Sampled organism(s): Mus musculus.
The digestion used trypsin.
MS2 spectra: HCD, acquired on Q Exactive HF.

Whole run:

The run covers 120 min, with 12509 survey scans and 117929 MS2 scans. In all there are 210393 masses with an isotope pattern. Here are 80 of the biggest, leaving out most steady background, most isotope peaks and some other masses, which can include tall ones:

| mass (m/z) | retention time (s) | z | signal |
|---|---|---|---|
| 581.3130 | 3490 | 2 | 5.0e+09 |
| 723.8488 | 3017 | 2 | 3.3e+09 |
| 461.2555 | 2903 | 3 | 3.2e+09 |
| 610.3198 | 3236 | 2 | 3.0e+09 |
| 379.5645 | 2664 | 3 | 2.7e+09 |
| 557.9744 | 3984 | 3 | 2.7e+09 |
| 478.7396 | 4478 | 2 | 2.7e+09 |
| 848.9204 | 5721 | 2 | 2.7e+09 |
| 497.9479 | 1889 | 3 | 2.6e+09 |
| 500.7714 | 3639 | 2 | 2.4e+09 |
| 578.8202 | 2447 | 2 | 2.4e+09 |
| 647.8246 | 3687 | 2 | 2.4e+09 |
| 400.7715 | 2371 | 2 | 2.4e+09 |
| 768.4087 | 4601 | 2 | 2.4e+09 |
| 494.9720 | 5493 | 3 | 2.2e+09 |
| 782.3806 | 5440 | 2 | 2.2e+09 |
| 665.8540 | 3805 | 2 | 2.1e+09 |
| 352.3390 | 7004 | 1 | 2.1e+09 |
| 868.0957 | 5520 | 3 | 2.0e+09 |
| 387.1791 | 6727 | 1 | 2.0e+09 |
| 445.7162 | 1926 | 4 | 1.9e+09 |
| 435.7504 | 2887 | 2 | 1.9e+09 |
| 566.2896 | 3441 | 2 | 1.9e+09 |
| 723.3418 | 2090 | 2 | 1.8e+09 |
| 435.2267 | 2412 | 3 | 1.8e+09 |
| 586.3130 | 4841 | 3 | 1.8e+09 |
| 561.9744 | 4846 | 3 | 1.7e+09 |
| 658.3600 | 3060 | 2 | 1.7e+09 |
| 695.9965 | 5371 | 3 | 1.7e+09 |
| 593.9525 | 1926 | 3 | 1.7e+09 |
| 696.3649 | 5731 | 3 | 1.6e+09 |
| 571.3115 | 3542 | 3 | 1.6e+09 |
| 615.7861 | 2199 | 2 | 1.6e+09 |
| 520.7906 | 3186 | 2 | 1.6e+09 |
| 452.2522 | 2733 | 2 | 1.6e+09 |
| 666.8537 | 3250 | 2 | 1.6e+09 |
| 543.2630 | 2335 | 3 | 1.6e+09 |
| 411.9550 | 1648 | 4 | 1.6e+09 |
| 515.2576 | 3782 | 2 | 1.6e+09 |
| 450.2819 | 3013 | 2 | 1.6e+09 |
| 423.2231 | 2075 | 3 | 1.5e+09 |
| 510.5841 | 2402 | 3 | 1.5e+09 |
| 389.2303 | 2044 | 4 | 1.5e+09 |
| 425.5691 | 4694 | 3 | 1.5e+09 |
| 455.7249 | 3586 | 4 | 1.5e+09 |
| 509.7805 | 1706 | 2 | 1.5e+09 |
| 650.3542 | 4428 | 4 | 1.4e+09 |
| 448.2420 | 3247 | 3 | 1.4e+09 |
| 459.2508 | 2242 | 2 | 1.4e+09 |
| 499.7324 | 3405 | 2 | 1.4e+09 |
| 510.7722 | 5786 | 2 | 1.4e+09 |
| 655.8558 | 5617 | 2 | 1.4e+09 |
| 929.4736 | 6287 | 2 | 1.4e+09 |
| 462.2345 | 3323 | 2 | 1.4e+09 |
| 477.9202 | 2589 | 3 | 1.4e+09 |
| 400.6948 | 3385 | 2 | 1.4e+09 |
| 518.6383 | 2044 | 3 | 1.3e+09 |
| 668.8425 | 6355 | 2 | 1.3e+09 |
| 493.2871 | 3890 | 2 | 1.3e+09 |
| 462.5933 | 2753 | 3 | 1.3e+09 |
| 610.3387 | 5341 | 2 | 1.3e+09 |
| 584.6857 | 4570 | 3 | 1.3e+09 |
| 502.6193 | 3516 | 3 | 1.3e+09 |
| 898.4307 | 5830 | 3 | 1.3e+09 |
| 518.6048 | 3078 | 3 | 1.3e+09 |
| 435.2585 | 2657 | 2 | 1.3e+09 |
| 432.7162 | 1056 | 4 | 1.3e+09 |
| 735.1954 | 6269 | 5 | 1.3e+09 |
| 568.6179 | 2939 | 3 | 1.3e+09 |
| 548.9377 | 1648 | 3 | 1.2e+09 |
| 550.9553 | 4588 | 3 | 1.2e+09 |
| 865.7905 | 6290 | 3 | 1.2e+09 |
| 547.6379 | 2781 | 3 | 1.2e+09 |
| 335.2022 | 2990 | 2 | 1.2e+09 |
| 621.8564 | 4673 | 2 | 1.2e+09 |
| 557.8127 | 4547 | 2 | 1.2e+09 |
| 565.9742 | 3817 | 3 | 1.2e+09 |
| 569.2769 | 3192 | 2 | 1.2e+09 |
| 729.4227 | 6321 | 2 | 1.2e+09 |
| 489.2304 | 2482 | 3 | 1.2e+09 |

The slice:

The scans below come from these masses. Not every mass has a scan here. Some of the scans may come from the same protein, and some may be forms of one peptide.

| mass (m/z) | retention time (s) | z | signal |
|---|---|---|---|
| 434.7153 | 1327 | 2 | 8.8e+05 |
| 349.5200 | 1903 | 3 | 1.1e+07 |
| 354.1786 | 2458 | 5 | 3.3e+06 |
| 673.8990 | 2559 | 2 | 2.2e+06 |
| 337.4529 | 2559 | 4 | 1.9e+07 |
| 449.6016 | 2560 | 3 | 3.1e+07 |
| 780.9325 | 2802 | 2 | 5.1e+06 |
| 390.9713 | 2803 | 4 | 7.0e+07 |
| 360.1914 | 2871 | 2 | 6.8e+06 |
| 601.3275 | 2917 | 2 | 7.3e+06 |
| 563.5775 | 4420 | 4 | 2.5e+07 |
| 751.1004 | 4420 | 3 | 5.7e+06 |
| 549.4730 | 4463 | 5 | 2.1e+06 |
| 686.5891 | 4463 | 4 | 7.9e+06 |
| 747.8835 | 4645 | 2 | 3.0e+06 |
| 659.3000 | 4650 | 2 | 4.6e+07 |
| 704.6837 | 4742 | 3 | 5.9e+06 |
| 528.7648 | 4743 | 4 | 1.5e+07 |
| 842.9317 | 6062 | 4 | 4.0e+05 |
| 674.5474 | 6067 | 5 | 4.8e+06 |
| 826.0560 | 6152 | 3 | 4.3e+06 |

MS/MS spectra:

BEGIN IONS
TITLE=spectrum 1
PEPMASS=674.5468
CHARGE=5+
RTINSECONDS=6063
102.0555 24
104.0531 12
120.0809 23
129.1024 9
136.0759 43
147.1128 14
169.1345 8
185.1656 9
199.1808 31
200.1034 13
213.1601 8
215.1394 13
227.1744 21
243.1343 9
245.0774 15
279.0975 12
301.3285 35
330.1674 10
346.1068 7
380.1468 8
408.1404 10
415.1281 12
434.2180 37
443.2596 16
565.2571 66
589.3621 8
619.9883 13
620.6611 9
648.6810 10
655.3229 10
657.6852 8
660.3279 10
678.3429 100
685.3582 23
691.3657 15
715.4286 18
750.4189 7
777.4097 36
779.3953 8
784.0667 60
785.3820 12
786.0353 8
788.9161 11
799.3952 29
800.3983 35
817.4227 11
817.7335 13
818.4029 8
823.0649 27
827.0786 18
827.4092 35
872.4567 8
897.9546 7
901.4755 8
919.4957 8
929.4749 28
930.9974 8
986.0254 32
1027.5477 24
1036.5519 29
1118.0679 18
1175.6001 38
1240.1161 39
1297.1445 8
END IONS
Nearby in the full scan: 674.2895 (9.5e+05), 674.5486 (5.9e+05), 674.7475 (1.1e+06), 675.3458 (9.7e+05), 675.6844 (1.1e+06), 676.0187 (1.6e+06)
Peptide call: AQLGEDIRRIPIHNEDITYDELVLMMQR
Match probability: 90%
Lower-ranked matches: none close
Peak assignments: 102.0555 = imm(E), 104.0531 = imm(M), 136.0759 = imm(Y), 185.1656 = int. LV-CO, 200.1034 = b2, 213.1601 = int. LV, 215.1394 = int. IT, 243.1343 = int. EL, 245.0774 = int. ED, 279.0975 = int. YD, 330.1674 = int. DIT, 380.1468 = int. TYD, 408.1404 = int. YDE, 434.2180 = y3, 565.2571 = y4, 619.9883 = b16^3, 657.6852 = b17^3, 678.3429 = y5, 691.3657 = b18^3, 750.4189 = b13^2, 777.4097 = y6, 784.0667 = b20^3, 827.0786 = b21^3, 827.4092 = b21^3+i, 929.4749 = b16^2, 986.0254 = b17^2, 1027.5477 = b18-H2O^2, 1036.5519 = b18^2, 1118.0679 = b19^2, 1175.6001 = b20^2, 1240.1161 = b21^2

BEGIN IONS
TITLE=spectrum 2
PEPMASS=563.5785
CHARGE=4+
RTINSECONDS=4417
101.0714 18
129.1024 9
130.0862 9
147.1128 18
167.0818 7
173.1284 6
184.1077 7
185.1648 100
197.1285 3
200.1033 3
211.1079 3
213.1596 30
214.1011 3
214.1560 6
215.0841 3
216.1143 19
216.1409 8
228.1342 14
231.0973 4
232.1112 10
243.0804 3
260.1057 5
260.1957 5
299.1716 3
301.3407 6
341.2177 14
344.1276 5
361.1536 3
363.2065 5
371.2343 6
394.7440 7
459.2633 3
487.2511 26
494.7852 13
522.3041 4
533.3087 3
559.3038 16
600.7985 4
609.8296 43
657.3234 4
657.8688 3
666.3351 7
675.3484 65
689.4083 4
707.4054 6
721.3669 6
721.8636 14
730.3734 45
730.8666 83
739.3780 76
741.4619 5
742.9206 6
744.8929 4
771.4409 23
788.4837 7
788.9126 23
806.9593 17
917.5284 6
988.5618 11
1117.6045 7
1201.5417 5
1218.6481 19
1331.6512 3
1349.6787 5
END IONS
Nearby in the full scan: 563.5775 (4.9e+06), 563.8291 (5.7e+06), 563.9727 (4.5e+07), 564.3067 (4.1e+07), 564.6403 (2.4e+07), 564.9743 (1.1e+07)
Peptide call: QLVAGAVAGAVSRTGTAPLDRLK
Match probability: 85%
Lower-ranked matches: other (15%)
Peak assignments: 101.0714 = a1, 129.1024 = y1-H2O, 130.0862 = y1-NH3, 147.1128 = y1, 214.1560 = a2, 260.1957 = y2, 341.2177 = b3, 371.2343 = y6^2, 522.3041 = b6-H2O, 707.4054 = y13^2, 741.4619 = y6, 771.4409 = y15^2, 806.9593 = y16^2
Likely co-fragmented peptide: IVQMTEAEVRGLCIK (3+), giving 213.1596 = b2, 363.2065 = y3, 533.3087 = y5, 689.4083 = y6, 788.4837 = y7, 917.5284 = y8, 988.5618 = y9, 1117.6045 = y10, 1218.6481 = y11

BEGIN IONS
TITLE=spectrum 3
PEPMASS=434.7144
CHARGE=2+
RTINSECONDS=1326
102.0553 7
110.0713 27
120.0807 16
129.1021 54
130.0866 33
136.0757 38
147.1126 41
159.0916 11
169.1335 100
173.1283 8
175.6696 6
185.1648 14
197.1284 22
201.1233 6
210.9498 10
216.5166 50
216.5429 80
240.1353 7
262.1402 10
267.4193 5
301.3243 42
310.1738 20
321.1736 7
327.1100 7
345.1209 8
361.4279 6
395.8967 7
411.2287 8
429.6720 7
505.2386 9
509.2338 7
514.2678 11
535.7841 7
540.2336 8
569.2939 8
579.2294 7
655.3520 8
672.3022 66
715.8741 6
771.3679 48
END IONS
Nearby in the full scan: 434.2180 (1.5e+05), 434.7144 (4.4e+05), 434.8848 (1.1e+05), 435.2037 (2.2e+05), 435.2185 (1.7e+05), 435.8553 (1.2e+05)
Peptide call: PVCGTTYK
Match probability: 99%
Lower-ranked matches: none close
Peak assignments: 129.1021 = y1-H2O, 130.0866 = y1-NH3, 136.0757 = imm(Y), 147.1126 = y1, 169.1335 = a2, 197.1284 = b2, 310.1738 = y2, 411.2287 = y3, 569.2939 = y5, 672.3022 = y6, 771.3679 = y7

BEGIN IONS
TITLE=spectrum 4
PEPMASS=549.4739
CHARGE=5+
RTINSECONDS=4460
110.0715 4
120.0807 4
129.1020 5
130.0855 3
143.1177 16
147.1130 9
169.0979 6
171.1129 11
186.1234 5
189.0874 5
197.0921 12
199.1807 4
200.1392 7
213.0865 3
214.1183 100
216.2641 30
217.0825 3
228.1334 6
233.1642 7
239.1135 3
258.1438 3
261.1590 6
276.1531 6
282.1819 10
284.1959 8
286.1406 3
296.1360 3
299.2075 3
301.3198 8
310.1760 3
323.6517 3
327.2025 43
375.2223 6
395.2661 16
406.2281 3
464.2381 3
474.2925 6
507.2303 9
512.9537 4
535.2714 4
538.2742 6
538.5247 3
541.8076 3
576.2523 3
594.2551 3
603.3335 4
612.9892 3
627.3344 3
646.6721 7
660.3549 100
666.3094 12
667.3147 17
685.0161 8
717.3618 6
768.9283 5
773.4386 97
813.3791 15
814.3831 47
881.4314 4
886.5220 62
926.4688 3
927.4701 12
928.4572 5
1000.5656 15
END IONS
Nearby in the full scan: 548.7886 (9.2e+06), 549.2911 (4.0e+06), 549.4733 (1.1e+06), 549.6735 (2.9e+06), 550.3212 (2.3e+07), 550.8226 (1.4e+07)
Peptide call: HTGPNSPDTANDGFVRLRGLPFGCSK
Match probability: 90%
Lower-ranked matches: none close
Peak assignments: 110.0715 = imm(H), 120.0807 = imm(F), 129.1020 = y1-H2O, 130.0855 = y1-NH3, 147.1130 = y1, 239.1135 = b2, 296.1360 = b3, 507.2303 = b5, 512.9537 = y14^3, 576.2523 = b6-H2O, 612.9892 = y17^3, 646.6721 = y18^3, 685.0161 = y19^3, 717.3618 = y20^3, 768.9283 = y14^2
Likely co-fragmented peptide: VNILGEVVEK (2+), giving 214.1183 = b2, 276.1531 = y2, 327.2025 = b3, 375.2223 = y3, 474.2925 = y4, 603.3335 = y5, 660.3549 = y6, 773.4386 = y7, 886.5220 = y8, 1000.5656 = y9

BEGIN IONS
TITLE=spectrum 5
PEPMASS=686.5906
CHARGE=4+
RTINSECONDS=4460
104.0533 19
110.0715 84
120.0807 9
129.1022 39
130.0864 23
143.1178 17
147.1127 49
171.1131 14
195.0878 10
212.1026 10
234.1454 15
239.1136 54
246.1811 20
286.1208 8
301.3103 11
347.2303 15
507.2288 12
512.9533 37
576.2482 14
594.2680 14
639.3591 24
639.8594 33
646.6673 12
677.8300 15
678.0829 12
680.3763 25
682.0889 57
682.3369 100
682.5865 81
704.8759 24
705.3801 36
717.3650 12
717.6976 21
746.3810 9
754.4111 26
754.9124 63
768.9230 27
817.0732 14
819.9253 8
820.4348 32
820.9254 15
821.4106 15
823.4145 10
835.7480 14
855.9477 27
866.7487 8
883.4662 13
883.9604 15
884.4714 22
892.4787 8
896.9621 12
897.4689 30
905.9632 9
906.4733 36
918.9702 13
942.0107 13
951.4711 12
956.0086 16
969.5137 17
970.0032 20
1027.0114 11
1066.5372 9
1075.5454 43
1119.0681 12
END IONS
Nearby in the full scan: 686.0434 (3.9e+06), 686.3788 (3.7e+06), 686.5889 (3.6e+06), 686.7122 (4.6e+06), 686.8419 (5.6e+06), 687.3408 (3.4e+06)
The same neutral mass as scan 4, in a different charge state and at about the same time. The peaks in common include scan 4's b2, b5, y1, y14^2, y14^3, y18^3 and y20^3.
Peptide call: HTGPNSPDTANDGFVRLRGLPFGCSK
Match probability: 90%
Lower-ranked matches: none close
Peak assignments: 110.0715 = imm(H), 120.0807 = imm(F), 129.1022 = y1-H2O, 130.0864 = y1-NH3, 143.1178 = int. GL-CO, 147.1127 = y1, 171.1131 = int. GL, 212.1026 = int. PN, 234.1454 = y2, 239.1136 = b2, 507.2288 = b5, 512.9533 = y14^3, 576.2482 = b6-H2O, 594.2680 = b6, 646.6673 = y18^3, 682.0889 = p-H2O^4, 682.3369 = p-NH3^4, 682.5865 = p-NH3^4+i, 717.3650 = y20^3, 717.6976 = y20^3+i, 746.3810 = y21^3, 768.9230 = y14^2, 835.7480 = y24^3, 883.4662 = y16^2, 883.9604 = y16^2+i, 918.9702 = y17^2, 969.5137 = y18^2, 1027.0114 = y19^2, 1066.5372 = y20-H2O^2, 1075.5454 = y20^2, 1119.0681 = y21^2

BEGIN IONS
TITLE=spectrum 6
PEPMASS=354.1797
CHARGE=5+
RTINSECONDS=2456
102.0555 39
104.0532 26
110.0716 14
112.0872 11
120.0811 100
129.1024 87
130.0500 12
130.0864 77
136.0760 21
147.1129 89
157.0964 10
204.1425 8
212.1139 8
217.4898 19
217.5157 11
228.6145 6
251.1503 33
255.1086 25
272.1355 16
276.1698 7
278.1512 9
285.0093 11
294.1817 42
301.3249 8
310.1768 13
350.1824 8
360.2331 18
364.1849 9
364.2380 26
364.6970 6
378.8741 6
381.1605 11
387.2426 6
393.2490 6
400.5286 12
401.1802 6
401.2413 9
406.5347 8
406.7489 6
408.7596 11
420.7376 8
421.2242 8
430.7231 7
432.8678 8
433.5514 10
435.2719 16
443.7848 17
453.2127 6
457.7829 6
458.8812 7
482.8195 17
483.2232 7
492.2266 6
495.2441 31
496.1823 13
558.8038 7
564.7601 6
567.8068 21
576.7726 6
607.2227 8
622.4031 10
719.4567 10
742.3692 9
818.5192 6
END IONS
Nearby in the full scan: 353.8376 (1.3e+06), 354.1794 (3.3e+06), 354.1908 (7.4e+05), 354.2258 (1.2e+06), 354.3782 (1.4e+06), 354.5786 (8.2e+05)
Peptide call: DRETMGHRYVEVFK
Match probability: 98%
Lower-ranked matches: none close
Peak assignments: 102.0555 = imm(E), 104.0532 = imm(M), 110.0716 = imm(H), 112.0872 = imm(R-NH3), 120.0811 = imm(F), 129.1024 = y1-H2O, 130.0864 = y1-NH3, 136.0760 = imm(Y), 147.1129 = y1, 255.1086 = b2-NH3, 272.1355 = b2, 276.1698 = y2-H2O, 294.1817 = y2, 378.8741 = y9^3, 393.2490 = y3, 401.1802 = b3, 458.8812 = b11^3, 483.2232 = b8-H2O^2, 492.2266 = b8^2, 558.8038 = y9-H2O^2, 564.7601 = b9-H2O^2, 567.8068 = y9^2

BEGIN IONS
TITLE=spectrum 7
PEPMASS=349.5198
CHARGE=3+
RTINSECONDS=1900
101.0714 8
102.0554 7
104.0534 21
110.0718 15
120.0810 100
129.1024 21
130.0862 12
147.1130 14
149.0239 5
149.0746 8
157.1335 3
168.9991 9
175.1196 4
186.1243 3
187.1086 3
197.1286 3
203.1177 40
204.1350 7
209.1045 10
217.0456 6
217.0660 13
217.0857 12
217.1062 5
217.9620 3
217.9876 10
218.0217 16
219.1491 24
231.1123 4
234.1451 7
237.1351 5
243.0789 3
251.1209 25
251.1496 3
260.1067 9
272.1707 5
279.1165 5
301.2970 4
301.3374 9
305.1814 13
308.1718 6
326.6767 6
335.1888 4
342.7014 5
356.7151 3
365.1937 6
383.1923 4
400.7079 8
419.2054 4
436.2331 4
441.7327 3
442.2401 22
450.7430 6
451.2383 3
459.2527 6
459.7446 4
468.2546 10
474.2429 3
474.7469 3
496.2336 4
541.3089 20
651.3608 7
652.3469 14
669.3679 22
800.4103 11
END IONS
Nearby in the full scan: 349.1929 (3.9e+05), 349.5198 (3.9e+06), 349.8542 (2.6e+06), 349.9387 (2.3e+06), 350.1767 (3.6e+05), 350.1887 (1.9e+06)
Peptide call: VFMQVHASK
Match probability: 99%
Lower-ranked matches: none close
Peak assignments: 101.0714 = imm(Q), 104.0534 = imm(M), 110.0718 = imm(H), 120.0810 = imm(F), 129.1024 = y1-H2O, 130.0862 = y1-NH3, 147.1130 = y1, 209.1045 = int. HA, 219.1491 = a2, 234.1451 = y2, 237.1351 = int. VH, 251.1209 = int. FM-CO, 260.1067 = int. MQ, 279.1165 = int. FM, 305.1814 = y3, 308.1718 = int. VHA, 326.6767 = y6-NH3^2, 335.1888 = y6^2, 365.1937 = int. QVH, 400.7079 = y7^2, 436.2331 = int. QVHA, 442.2401 = y4, 474.2429 = y8^2, 474.7469 = y8^2+i, 496.2336 = int. MQVH, 541.3089 = y5, 651.3608 = y6-H2O, 652.3469 = y6-NH3, 669.3679 = y6, 800.4103 = y7

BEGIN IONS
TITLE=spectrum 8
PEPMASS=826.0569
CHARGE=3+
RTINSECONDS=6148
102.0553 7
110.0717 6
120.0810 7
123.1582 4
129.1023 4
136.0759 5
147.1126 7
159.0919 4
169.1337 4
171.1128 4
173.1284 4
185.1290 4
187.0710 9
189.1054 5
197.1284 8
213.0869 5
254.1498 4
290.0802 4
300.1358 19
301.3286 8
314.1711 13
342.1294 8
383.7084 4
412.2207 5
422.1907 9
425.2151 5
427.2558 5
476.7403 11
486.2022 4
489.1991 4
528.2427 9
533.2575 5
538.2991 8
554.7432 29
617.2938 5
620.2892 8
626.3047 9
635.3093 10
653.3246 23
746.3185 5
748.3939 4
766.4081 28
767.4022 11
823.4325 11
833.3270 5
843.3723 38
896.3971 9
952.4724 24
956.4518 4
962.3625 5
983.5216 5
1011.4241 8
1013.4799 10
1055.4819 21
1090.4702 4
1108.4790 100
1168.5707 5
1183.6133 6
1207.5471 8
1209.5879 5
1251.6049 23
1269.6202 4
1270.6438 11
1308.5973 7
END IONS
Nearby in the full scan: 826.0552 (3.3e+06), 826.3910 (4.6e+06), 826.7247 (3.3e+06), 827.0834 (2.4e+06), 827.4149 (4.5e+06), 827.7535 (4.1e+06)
Peptide call: HSTVLDIGECLTVPDEFSQEEK
Match probability: 99%
Lower-ranked matches: none close
Peak assignments: 102.0553 = imm(E), 110.0717 = imm(H), 120.0810 = imm(F), 129.1023 = y1-H2O, 147.1126 = y1, 169.1337 = int. VP-CO, 171.1128 = int. IG, 187.0710 = int. GE, 197.1284 = int. VP, 213.0869 = int. PD, 290.0802 = int. GEC, 342.1294 = int. PDE, 383.7084 = b7^2, 412.2207 = b8^2, 425.2151 = b4, 476.7403 = b9^2, 489.1991 = int. PDEF, 528.2427 = b10^2, 533.2575 = y4, 538.2991 = b5, 554.7432 = y9^2, 620.2892 = y5, 626.3047 = b12-H2O^2, 635.3093 = b12^2, 653.3246 = b6, 748.3939 = b7-H2O, 766.4081 = b7, 823.4325 = b8, 896.3971 = y7, 952.4724 = b9, 1011.4241 = y8, 1055.4819 = b10, 1090.4702 = y9-H2O, 1108.4790 = y9, 1168.5707 = b11, 1207.5471 = y10, 1251.6049 = b12-H2O, 1269.6202 = b12, 1308.5973 = y11

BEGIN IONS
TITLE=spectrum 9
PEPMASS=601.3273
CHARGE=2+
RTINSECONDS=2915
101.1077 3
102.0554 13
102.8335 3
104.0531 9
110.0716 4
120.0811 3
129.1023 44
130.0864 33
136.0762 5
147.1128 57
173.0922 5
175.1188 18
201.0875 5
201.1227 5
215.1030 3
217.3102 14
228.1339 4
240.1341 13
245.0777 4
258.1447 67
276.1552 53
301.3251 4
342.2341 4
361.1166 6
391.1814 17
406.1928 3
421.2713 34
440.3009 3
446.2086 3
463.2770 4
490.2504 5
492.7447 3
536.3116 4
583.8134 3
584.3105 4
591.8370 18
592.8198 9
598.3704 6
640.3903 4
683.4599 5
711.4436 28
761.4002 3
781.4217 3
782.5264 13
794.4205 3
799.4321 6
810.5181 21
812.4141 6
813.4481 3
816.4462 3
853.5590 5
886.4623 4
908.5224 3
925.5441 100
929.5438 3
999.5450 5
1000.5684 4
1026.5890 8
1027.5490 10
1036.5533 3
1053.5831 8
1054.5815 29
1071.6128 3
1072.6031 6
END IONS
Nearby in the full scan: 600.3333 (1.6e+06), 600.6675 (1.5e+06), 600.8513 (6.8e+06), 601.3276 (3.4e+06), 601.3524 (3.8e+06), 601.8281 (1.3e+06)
Peptide call: MGGDIANRVLR
Match probability: 60%
Lower-ranked matches: other (40%)
Peak assignments: 104.0531 = imm(M), 175.1188 = y1, 361.1166 = b4, 421.2713 = y7^2, 592.8198 = p-NH3^2, 640.3903 = y5-NH3, 999.5450 = a10, 1027.5490 = b10, 1053.5831 = y10-NH3
Likely co-fragmented peptide: LGIRSALVDEK (2+), giving 147.1128 = y1, 276.1552 = y2, 391.1814 = y3, 440.3009 = b4, 490.2504 = y4, 598.3704 = b6, 761.4002 = y7, 810.5181 = b8, 925.5441 = b9

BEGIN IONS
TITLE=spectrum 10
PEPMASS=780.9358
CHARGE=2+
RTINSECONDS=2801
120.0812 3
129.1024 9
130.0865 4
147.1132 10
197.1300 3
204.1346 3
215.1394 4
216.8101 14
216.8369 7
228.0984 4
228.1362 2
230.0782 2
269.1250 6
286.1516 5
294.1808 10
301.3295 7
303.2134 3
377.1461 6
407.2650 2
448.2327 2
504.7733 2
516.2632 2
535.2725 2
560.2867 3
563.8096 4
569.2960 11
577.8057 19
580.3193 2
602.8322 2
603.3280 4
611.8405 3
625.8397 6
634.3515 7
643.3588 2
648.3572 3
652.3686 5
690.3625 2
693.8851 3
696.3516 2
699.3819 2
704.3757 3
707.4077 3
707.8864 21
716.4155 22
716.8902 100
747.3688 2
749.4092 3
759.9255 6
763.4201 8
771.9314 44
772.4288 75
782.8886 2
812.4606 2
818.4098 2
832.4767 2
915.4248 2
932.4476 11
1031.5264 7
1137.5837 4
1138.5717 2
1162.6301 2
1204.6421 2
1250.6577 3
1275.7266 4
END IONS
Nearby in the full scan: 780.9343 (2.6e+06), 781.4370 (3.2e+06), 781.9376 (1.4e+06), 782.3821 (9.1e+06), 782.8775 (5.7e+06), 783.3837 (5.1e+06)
Peptide call: ERIGHRYIEIFK
Match probability: 99%
Lower-ranked matches: none close
Peak assignments: 120.0812 = imm(F), 129.1024 = y1-H2O, 130.0865 = y1-NH3, 147.1132 = y1, 269.1250 = b2-NH3, 286.1516 = b2, 294.1808 = y2, 407.2650 = y3, 448.2327 = b7-NH3^2, 504.7733 = b8-NH3^2, 569.2960 = b9-NH3^2, 577.8057 = b9^2, 625.8397 = b10-NH3^2, 634.3515 = b10^2, 699.3819 = b11-NH3^2, 707.4077 = y11-H2O^2, 707.8864 = b11^2, 716.4155 = y11^2, 749.4092 = b6, 771.9314 = p-H2O^2, 772.4288 = p-NH3^2, 812.4606 = y6, 1137.5837 = b9-NH3, 1162.6301 = y9, 1250.6577 = b10-NH3, 1275.7266 = y10

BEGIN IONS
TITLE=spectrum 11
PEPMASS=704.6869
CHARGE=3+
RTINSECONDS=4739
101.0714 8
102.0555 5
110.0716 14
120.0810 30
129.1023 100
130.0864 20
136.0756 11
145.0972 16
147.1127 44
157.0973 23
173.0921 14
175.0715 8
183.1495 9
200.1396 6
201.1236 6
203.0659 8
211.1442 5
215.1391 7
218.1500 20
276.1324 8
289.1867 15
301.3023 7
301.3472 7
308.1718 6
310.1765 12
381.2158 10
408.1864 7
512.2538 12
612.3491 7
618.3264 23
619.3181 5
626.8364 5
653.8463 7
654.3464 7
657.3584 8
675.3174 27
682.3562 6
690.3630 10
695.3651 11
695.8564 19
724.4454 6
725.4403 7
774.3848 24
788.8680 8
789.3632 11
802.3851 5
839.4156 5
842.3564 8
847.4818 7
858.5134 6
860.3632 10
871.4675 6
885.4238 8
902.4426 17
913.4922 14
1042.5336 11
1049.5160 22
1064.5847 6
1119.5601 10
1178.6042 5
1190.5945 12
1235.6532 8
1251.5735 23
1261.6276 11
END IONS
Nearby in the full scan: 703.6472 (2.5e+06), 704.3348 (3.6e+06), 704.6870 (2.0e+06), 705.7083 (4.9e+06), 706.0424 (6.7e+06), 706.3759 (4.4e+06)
Peptide call: VAHSFNCTPIEGMLSHQLK
Match probability: 90%
Lower-ranked matches: none close
Peak assignments: 101.0714 = imm(Q), 102.0555 = imm(E), 110.0716 = imm(H), 120.0810 = imm(F), 129.1023 = y1-H2O, 130.0864 = y1-NH3, 147.1127 = y1, 308.1718 = b3, 612.3491 = y5, 618.3264 = y11-NH3^2, 626.8364 = y11^2, 725.4403 = y6, 842.3564 = b8-H2O, 860.3632 = b8, 913.4922 = y8, 1042.5336 = y9, 1235.6532 = y11-NH3

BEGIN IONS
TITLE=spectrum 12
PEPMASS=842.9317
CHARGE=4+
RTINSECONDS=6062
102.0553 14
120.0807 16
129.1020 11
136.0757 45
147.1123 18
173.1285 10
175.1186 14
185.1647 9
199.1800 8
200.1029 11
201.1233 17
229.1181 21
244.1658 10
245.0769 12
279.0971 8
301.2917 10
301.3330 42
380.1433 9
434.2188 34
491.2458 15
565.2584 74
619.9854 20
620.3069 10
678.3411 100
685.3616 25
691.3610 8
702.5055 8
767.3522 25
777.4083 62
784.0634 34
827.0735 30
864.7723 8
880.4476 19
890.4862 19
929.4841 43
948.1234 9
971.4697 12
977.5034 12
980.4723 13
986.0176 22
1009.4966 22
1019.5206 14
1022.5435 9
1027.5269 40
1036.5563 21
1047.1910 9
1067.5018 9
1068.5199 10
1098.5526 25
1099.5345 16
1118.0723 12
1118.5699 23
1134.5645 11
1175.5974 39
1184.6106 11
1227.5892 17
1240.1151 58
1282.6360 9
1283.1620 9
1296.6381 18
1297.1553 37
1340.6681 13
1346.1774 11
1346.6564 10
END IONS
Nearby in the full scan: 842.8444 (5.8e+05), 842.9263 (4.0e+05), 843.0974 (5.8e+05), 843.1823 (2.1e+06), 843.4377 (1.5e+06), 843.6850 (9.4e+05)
The same neutral mass as scan 1, in a different charge state and at about the same time. The peaks in common include that scan's b20^2, b20^3, b21^2, b21^3, y3, y4, y5 and y6.
Peptide call: AQLGEDIRRIPIHNEDITYDELVLMMQR
Match probability: 90%
Lower-ranked matches: none close
Peak assignments: 102.0553 = imm(E), 136.0757 = imm(Y), 175.1186 = y1, 200.1029 = b2, 201.1233 = int. DI-CO, 229.1181 = int. DI, 245.0769 = int. ED, 279.0971 = int. YD, 380.1433 = int. TYD, 434.2188 = y3, 565.2584 = y4, 619.9854 = b16^3, 678.3411 = y5, 691.3610 = b18^3, 777.4083 = y6, 784.0634 = b20^3, 827.0735 = b21^3, 864.7723 = b22^3, 890.4862 = y7, 929.4841 = b16^2, 977.5034 = b17-NH3^2, 986.0176 = b17^2, 1019.5206 = y8, 1022.5435 = b9-NH3, 1027.5269 = b18-H2O^2, 1036.5563 = b18^2, 1118.0723 = b19^2, 1118.5699 = b19^2+i, 1134.5645 = y9, 1175.5974 = b20^2, 1240.1151 = b21^2, 1296.6381 = b22^2, 1346.1774 = b23^2

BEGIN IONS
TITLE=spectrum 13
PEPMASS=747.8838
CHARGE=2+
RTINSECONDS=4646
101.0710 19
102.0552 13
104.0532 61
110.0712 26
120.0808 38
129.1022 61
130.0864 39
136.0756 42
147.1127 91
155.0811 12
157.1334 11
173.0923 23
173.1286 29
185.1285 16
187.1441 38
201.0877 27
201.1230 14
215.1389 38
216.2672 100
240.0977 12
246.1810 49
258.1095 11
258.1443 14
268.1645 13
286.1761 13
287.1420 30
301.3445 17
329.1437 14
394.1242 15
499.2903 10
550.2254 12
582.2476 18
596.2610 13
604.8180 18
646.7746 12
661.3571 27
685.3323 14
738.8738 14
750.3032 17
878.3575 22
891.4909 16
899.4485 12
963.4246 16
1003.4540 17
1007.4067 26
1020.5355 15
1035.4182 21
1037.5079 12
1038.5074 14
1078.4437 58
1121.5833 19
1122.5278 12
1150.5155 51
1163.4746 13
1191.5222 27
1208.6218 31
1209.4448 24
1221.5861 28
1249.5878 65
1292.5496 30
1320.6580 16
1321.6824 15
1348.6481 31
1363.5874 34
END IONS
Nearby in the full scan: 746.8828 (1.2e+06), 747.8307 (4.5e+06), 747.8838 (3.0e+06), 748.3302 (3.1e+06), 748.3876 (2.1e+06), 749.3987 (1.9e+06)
Peptide call: (ac)-MLSTEGREGFVVK
Match probability: 99%
Lower-ranked matches: none close
Peak assignments: 102.0552 = imm(E), 104.0532 = imm(M), 120.0808 = imm(F), 129.1022 = y1-H2O, 130.0864 = y1-NH3, 147.1127 = y1, 246.1810 = y2, 287.1420 = b2, 604.8180 = y11^2, 661.3571 = y12^2, 738.8738 = p-H2O^2, 891.4909 = y8, 1003.4540 = b9, 1020.5355 = y9, 1121.5833 = y10, 1122.5278 = a10, 1150.5155 = b10, 1208.6218 = y11, 1221.5861 = a11, 1249.5878 = b11, 1320.6580 = a12, 1348.6481 = b12

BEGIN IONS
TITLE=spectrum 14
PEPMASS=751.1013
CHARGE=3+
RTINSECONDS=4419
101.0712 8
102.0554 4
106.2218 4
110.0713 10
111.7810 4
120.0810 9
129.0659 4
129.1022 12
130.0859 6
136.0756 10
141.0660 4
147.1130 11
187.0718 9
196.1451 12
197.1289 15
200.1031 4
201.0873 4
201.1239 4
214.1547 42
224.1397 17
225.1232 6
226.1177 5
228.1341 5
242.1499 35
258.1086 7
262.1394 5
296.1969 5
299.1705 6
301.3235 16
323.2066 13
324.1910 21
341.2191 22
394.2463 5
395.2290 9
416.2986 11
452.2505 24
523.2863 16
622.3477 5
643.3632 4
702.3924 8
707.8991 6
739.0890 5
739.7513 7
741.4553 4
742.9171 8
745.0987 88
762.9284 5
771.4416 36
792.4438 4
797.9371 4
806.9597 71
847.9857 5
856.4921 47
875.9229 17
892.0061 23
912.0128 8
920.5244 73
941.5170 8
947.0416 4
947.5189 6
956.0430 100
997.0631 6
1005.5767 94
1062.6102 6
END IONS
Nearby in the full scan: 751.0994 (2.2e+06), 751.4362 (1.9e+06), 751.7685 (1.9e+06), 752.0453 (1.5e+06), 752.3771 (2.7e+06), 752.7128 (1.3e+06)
The same neutral mass as scan 2, at another charge and at about the same time. Shared peaks include that scan's b3, y1, y6, y15^2 and y16^2.
Peptide call: QLVAGAVAGAVSRTGTAPLDRLK
Match probability: 99%
Lower-ranked matches: none close
Peak assignments: 101.0712 = a1, 129.0659 = int. AG, 129.1022 = y1-H2O, 130.0859 = y1-NH3, 147.1130 = y1, 200.1031 = int. AGA, 214.1547 = a2, 224.1397 = b2-H2O, 225.1232 = b2-NH3, 228.1341 = int. VAG, 242.1499 = b2, 299.1705 = int. VAGA, 323.2066 = b3-H2O, 324.1910 = b3-NH3, 341.2191 = b3, 394.2463 = b4-H2O, 395.2290 = b4-NH3, 416.2986 = y3, 452.2505 = b5-NH3, 523.2863 = b6-NH3, 741.4553 = y6, 745.0987 = p-H2O^3, 762.9284 = y15-NH3^2, 771.4416 = y15^2, 806.9597 = y16^2, 847.9857 = y17-NH3^2, 856.4921 = y17^2, 892.0061 = y18^2, 912.0128 = y19-NH3^2, 920.5244 = y19^2, 947.0416 = y20-H2O^2, 956.0430 = y20^2, 997.0631 = y21-NH3^2, 1005.5767 = y21^2

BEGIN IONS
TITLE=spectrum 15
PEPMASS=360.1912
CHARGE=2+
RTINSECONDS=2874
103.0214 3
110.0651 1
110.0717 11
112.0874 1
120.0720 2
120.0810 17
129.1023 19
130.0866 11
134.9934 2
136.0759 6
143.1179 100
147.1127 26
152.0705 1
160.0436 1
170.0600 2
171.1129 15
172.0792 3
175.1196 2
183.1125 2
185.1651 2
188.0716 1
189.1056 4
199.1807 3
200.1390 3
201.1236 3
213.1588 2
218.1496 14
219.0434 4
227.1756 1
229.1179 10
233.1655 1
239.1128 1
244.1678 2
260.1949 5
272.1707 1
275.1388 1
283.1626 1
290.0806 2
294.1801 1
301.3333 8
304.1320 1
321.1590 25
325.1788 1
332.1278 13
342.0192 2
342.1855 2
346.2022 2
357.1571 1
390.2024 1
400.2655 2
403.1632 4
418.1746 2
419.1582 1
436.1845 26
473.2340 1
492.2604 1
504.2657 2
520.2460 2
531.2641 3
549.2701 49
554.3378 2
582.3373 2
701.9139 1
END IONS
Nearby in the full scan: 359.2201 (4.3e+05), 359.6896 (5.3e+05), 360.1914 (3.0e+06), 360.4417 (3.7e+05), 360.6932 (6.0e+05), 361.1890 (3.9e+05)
Peptide call: GLLDCAK
Match probability: 98%
Lower-ranked matches: none close
Peak assignments: 129.1023 = y1-H2O, 130.0866 = y1-NH3, 143.1179 = a2, 147.1127 = y1, 171.1129 = b2, 199.1807 = int. LL-CO, 200.1390 = y2-H2O, 201.1236 = y2-NH3, 218.1496 = y2, 219.0434 = int. DC, 227.1756 = int. LL, 229.1179 = int. LD, 275.1388 = y5^2, 290.0806 = int. DCA, 304.1320 = y3-NH3, 321.1590 = y3, 332.1278 = int. LDC, 403.1632 = int. LDCA, 418.1746 = y4-H2O, 419.1582 = y4-NH3, 436.1845 = y4, 531.2641 = y5-H2O, 549.2701 = y5

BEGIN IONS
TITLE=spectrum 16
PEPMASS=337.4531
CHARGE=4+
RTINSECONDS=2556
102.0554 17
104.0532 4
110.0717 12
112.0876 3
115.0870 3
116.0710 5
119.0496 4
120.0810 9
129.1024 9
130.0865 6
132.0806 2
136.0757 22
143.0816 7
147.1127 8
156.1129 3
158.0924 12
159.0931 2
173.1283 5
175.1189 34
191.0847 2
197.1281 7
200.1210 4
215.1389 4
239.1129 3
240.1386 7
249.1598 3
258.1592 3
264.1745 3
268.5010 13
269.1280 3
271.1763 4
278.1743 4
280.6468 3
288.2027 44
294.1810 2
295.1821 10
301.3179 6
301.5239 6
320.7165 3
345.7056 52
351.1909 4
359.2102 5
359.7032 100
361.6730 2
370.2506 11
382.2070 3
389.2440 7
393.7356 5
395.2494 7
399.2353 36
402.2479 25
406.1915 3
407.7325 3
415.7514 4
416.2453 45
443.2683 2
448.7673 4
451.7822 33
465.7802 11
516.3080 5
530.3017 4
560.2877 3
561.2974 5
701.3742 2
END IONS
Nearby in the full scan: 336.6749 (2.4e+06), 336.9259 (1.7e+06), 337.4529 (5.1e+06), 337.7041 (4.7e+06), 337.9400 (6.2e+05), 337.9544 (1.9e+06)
Peptide call: YLRRELVELR
Match probability: 99%
Lower-ranked matches: none close
Peak assignments: 102.0554 = imm(E), 112.0876 = imm(R-NH3), 136.0757 = imm(Y), 158.0924 = y1-NH3, 175.1189 = y1, 200.1210 = y3-H2O^2, 240.1386 = b5^3, 249.1598 = a2, 271.1763 = y2-NH3, 288.2027 = y2, 295.1821 = b4^2, 351.1909 = b5-NH3^2, 359.7032 = b5^2, 395.2494 = y9^3, 399.2353 = y3-H2O, 407.7325 = b6-NH3^2, 416.2453 = b6^2, 448.7673 = y7-H2O^2, 465.7802 = b7^2, 530.3017 = b8^2, 701.3742 = b5-NH3

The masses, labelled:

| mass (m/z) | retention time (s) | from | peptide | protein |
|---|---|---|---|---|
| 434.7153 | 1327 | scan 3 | PVCGTTYK | Caprin1 |
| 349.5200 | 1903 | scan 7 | VFMQVHASK | Slc25a23 |
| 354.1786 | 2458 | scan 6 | DRETMGHRYVEVFK | Hnrnph2 (or a close relative) |
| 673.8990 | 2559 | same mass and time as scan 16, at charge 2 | YLRRELVELR | Tfg |
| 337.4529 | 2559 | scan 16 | YLRRELVELR | Tfg |
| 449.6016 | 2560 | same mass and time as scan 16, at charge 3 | YLRRELVELR | Tfg |
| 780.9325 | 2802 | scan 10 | ERIGHRYIEIFK | Hnrnph2 (or a close relative) |
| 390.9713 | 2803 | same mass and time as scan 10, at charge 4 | ERIGHRYIEIFK | Hnrnph2 (or a close relative) |
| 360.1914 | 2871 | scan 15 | GLLDCAK | Slc25a23 |
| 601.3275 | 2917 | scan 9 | MGGDIANRVLR (uncertain) | Pa2g4, if the peptide is right |
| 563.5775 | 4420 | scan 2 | QLVAGAVAGAVSRTGTAPLDRLK | Slc25a23 |
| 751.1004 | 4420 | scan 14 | QLVAGAVAGAVSRTGTAPLDRLK | Slc25a23 |
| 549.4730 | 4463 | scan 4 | HTGPNSPDTANDGFVRLRGLPFGCSK | Hnrnph2 (or a close relative) |
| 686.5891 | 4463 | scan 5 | HTGPNSPDTANDGFVRLRGLPFGCSK | Hnrnph2 (or a close relative) |
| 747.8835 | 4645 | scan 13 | (ac)-MLSTEGREGFVVK | Hnrnph2 |
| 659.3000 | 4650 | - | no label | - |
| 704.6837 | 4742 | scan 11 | VAHSFNCTPIEGMLSHQLK | Pa2g4 |
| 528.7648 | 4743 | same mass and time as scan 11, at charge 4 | VAHSFNCTPIEGMLSHQLK | Pa2g4 |
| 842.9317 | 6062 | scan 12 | AQLGEDIRRIPIHNEDITYDELVLMMQR | Tfg |
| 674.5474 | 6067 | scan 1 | AQLGEDIRRIPIHNEDITYDELVLMMQR | Tfg |
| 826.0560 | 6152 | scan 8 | HSTVLDIGECLTVPDEFSQEEK | Slc25a23 |

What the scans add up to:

- Scans 1, 12 and 16: 2 peptides of TFG protein (Tfg, Q9Z1A1). These scans cover residues 15-42 and 104-113 of its 397 residues.
- Scans 2, 7, 8, 14 and 15: 4 peptides of Mitochondrial adenyl nucleotide antiporter SLC25A23 (Slc25a23, Q6GQS1). These scans cover residues 158-179, 187-218 and 316-322 of its 467 residues.
- Scans 4, 5, 6, 10 and 13: 4 peptides of Heterogeneous nuclear ribonucleoprotein H2 (Hnrnph2, P70333). These scans cover residues 2-14, 74-87, 99-124 and 174-185 of its 449 residues. 3 of the peptides could also come from a close relative.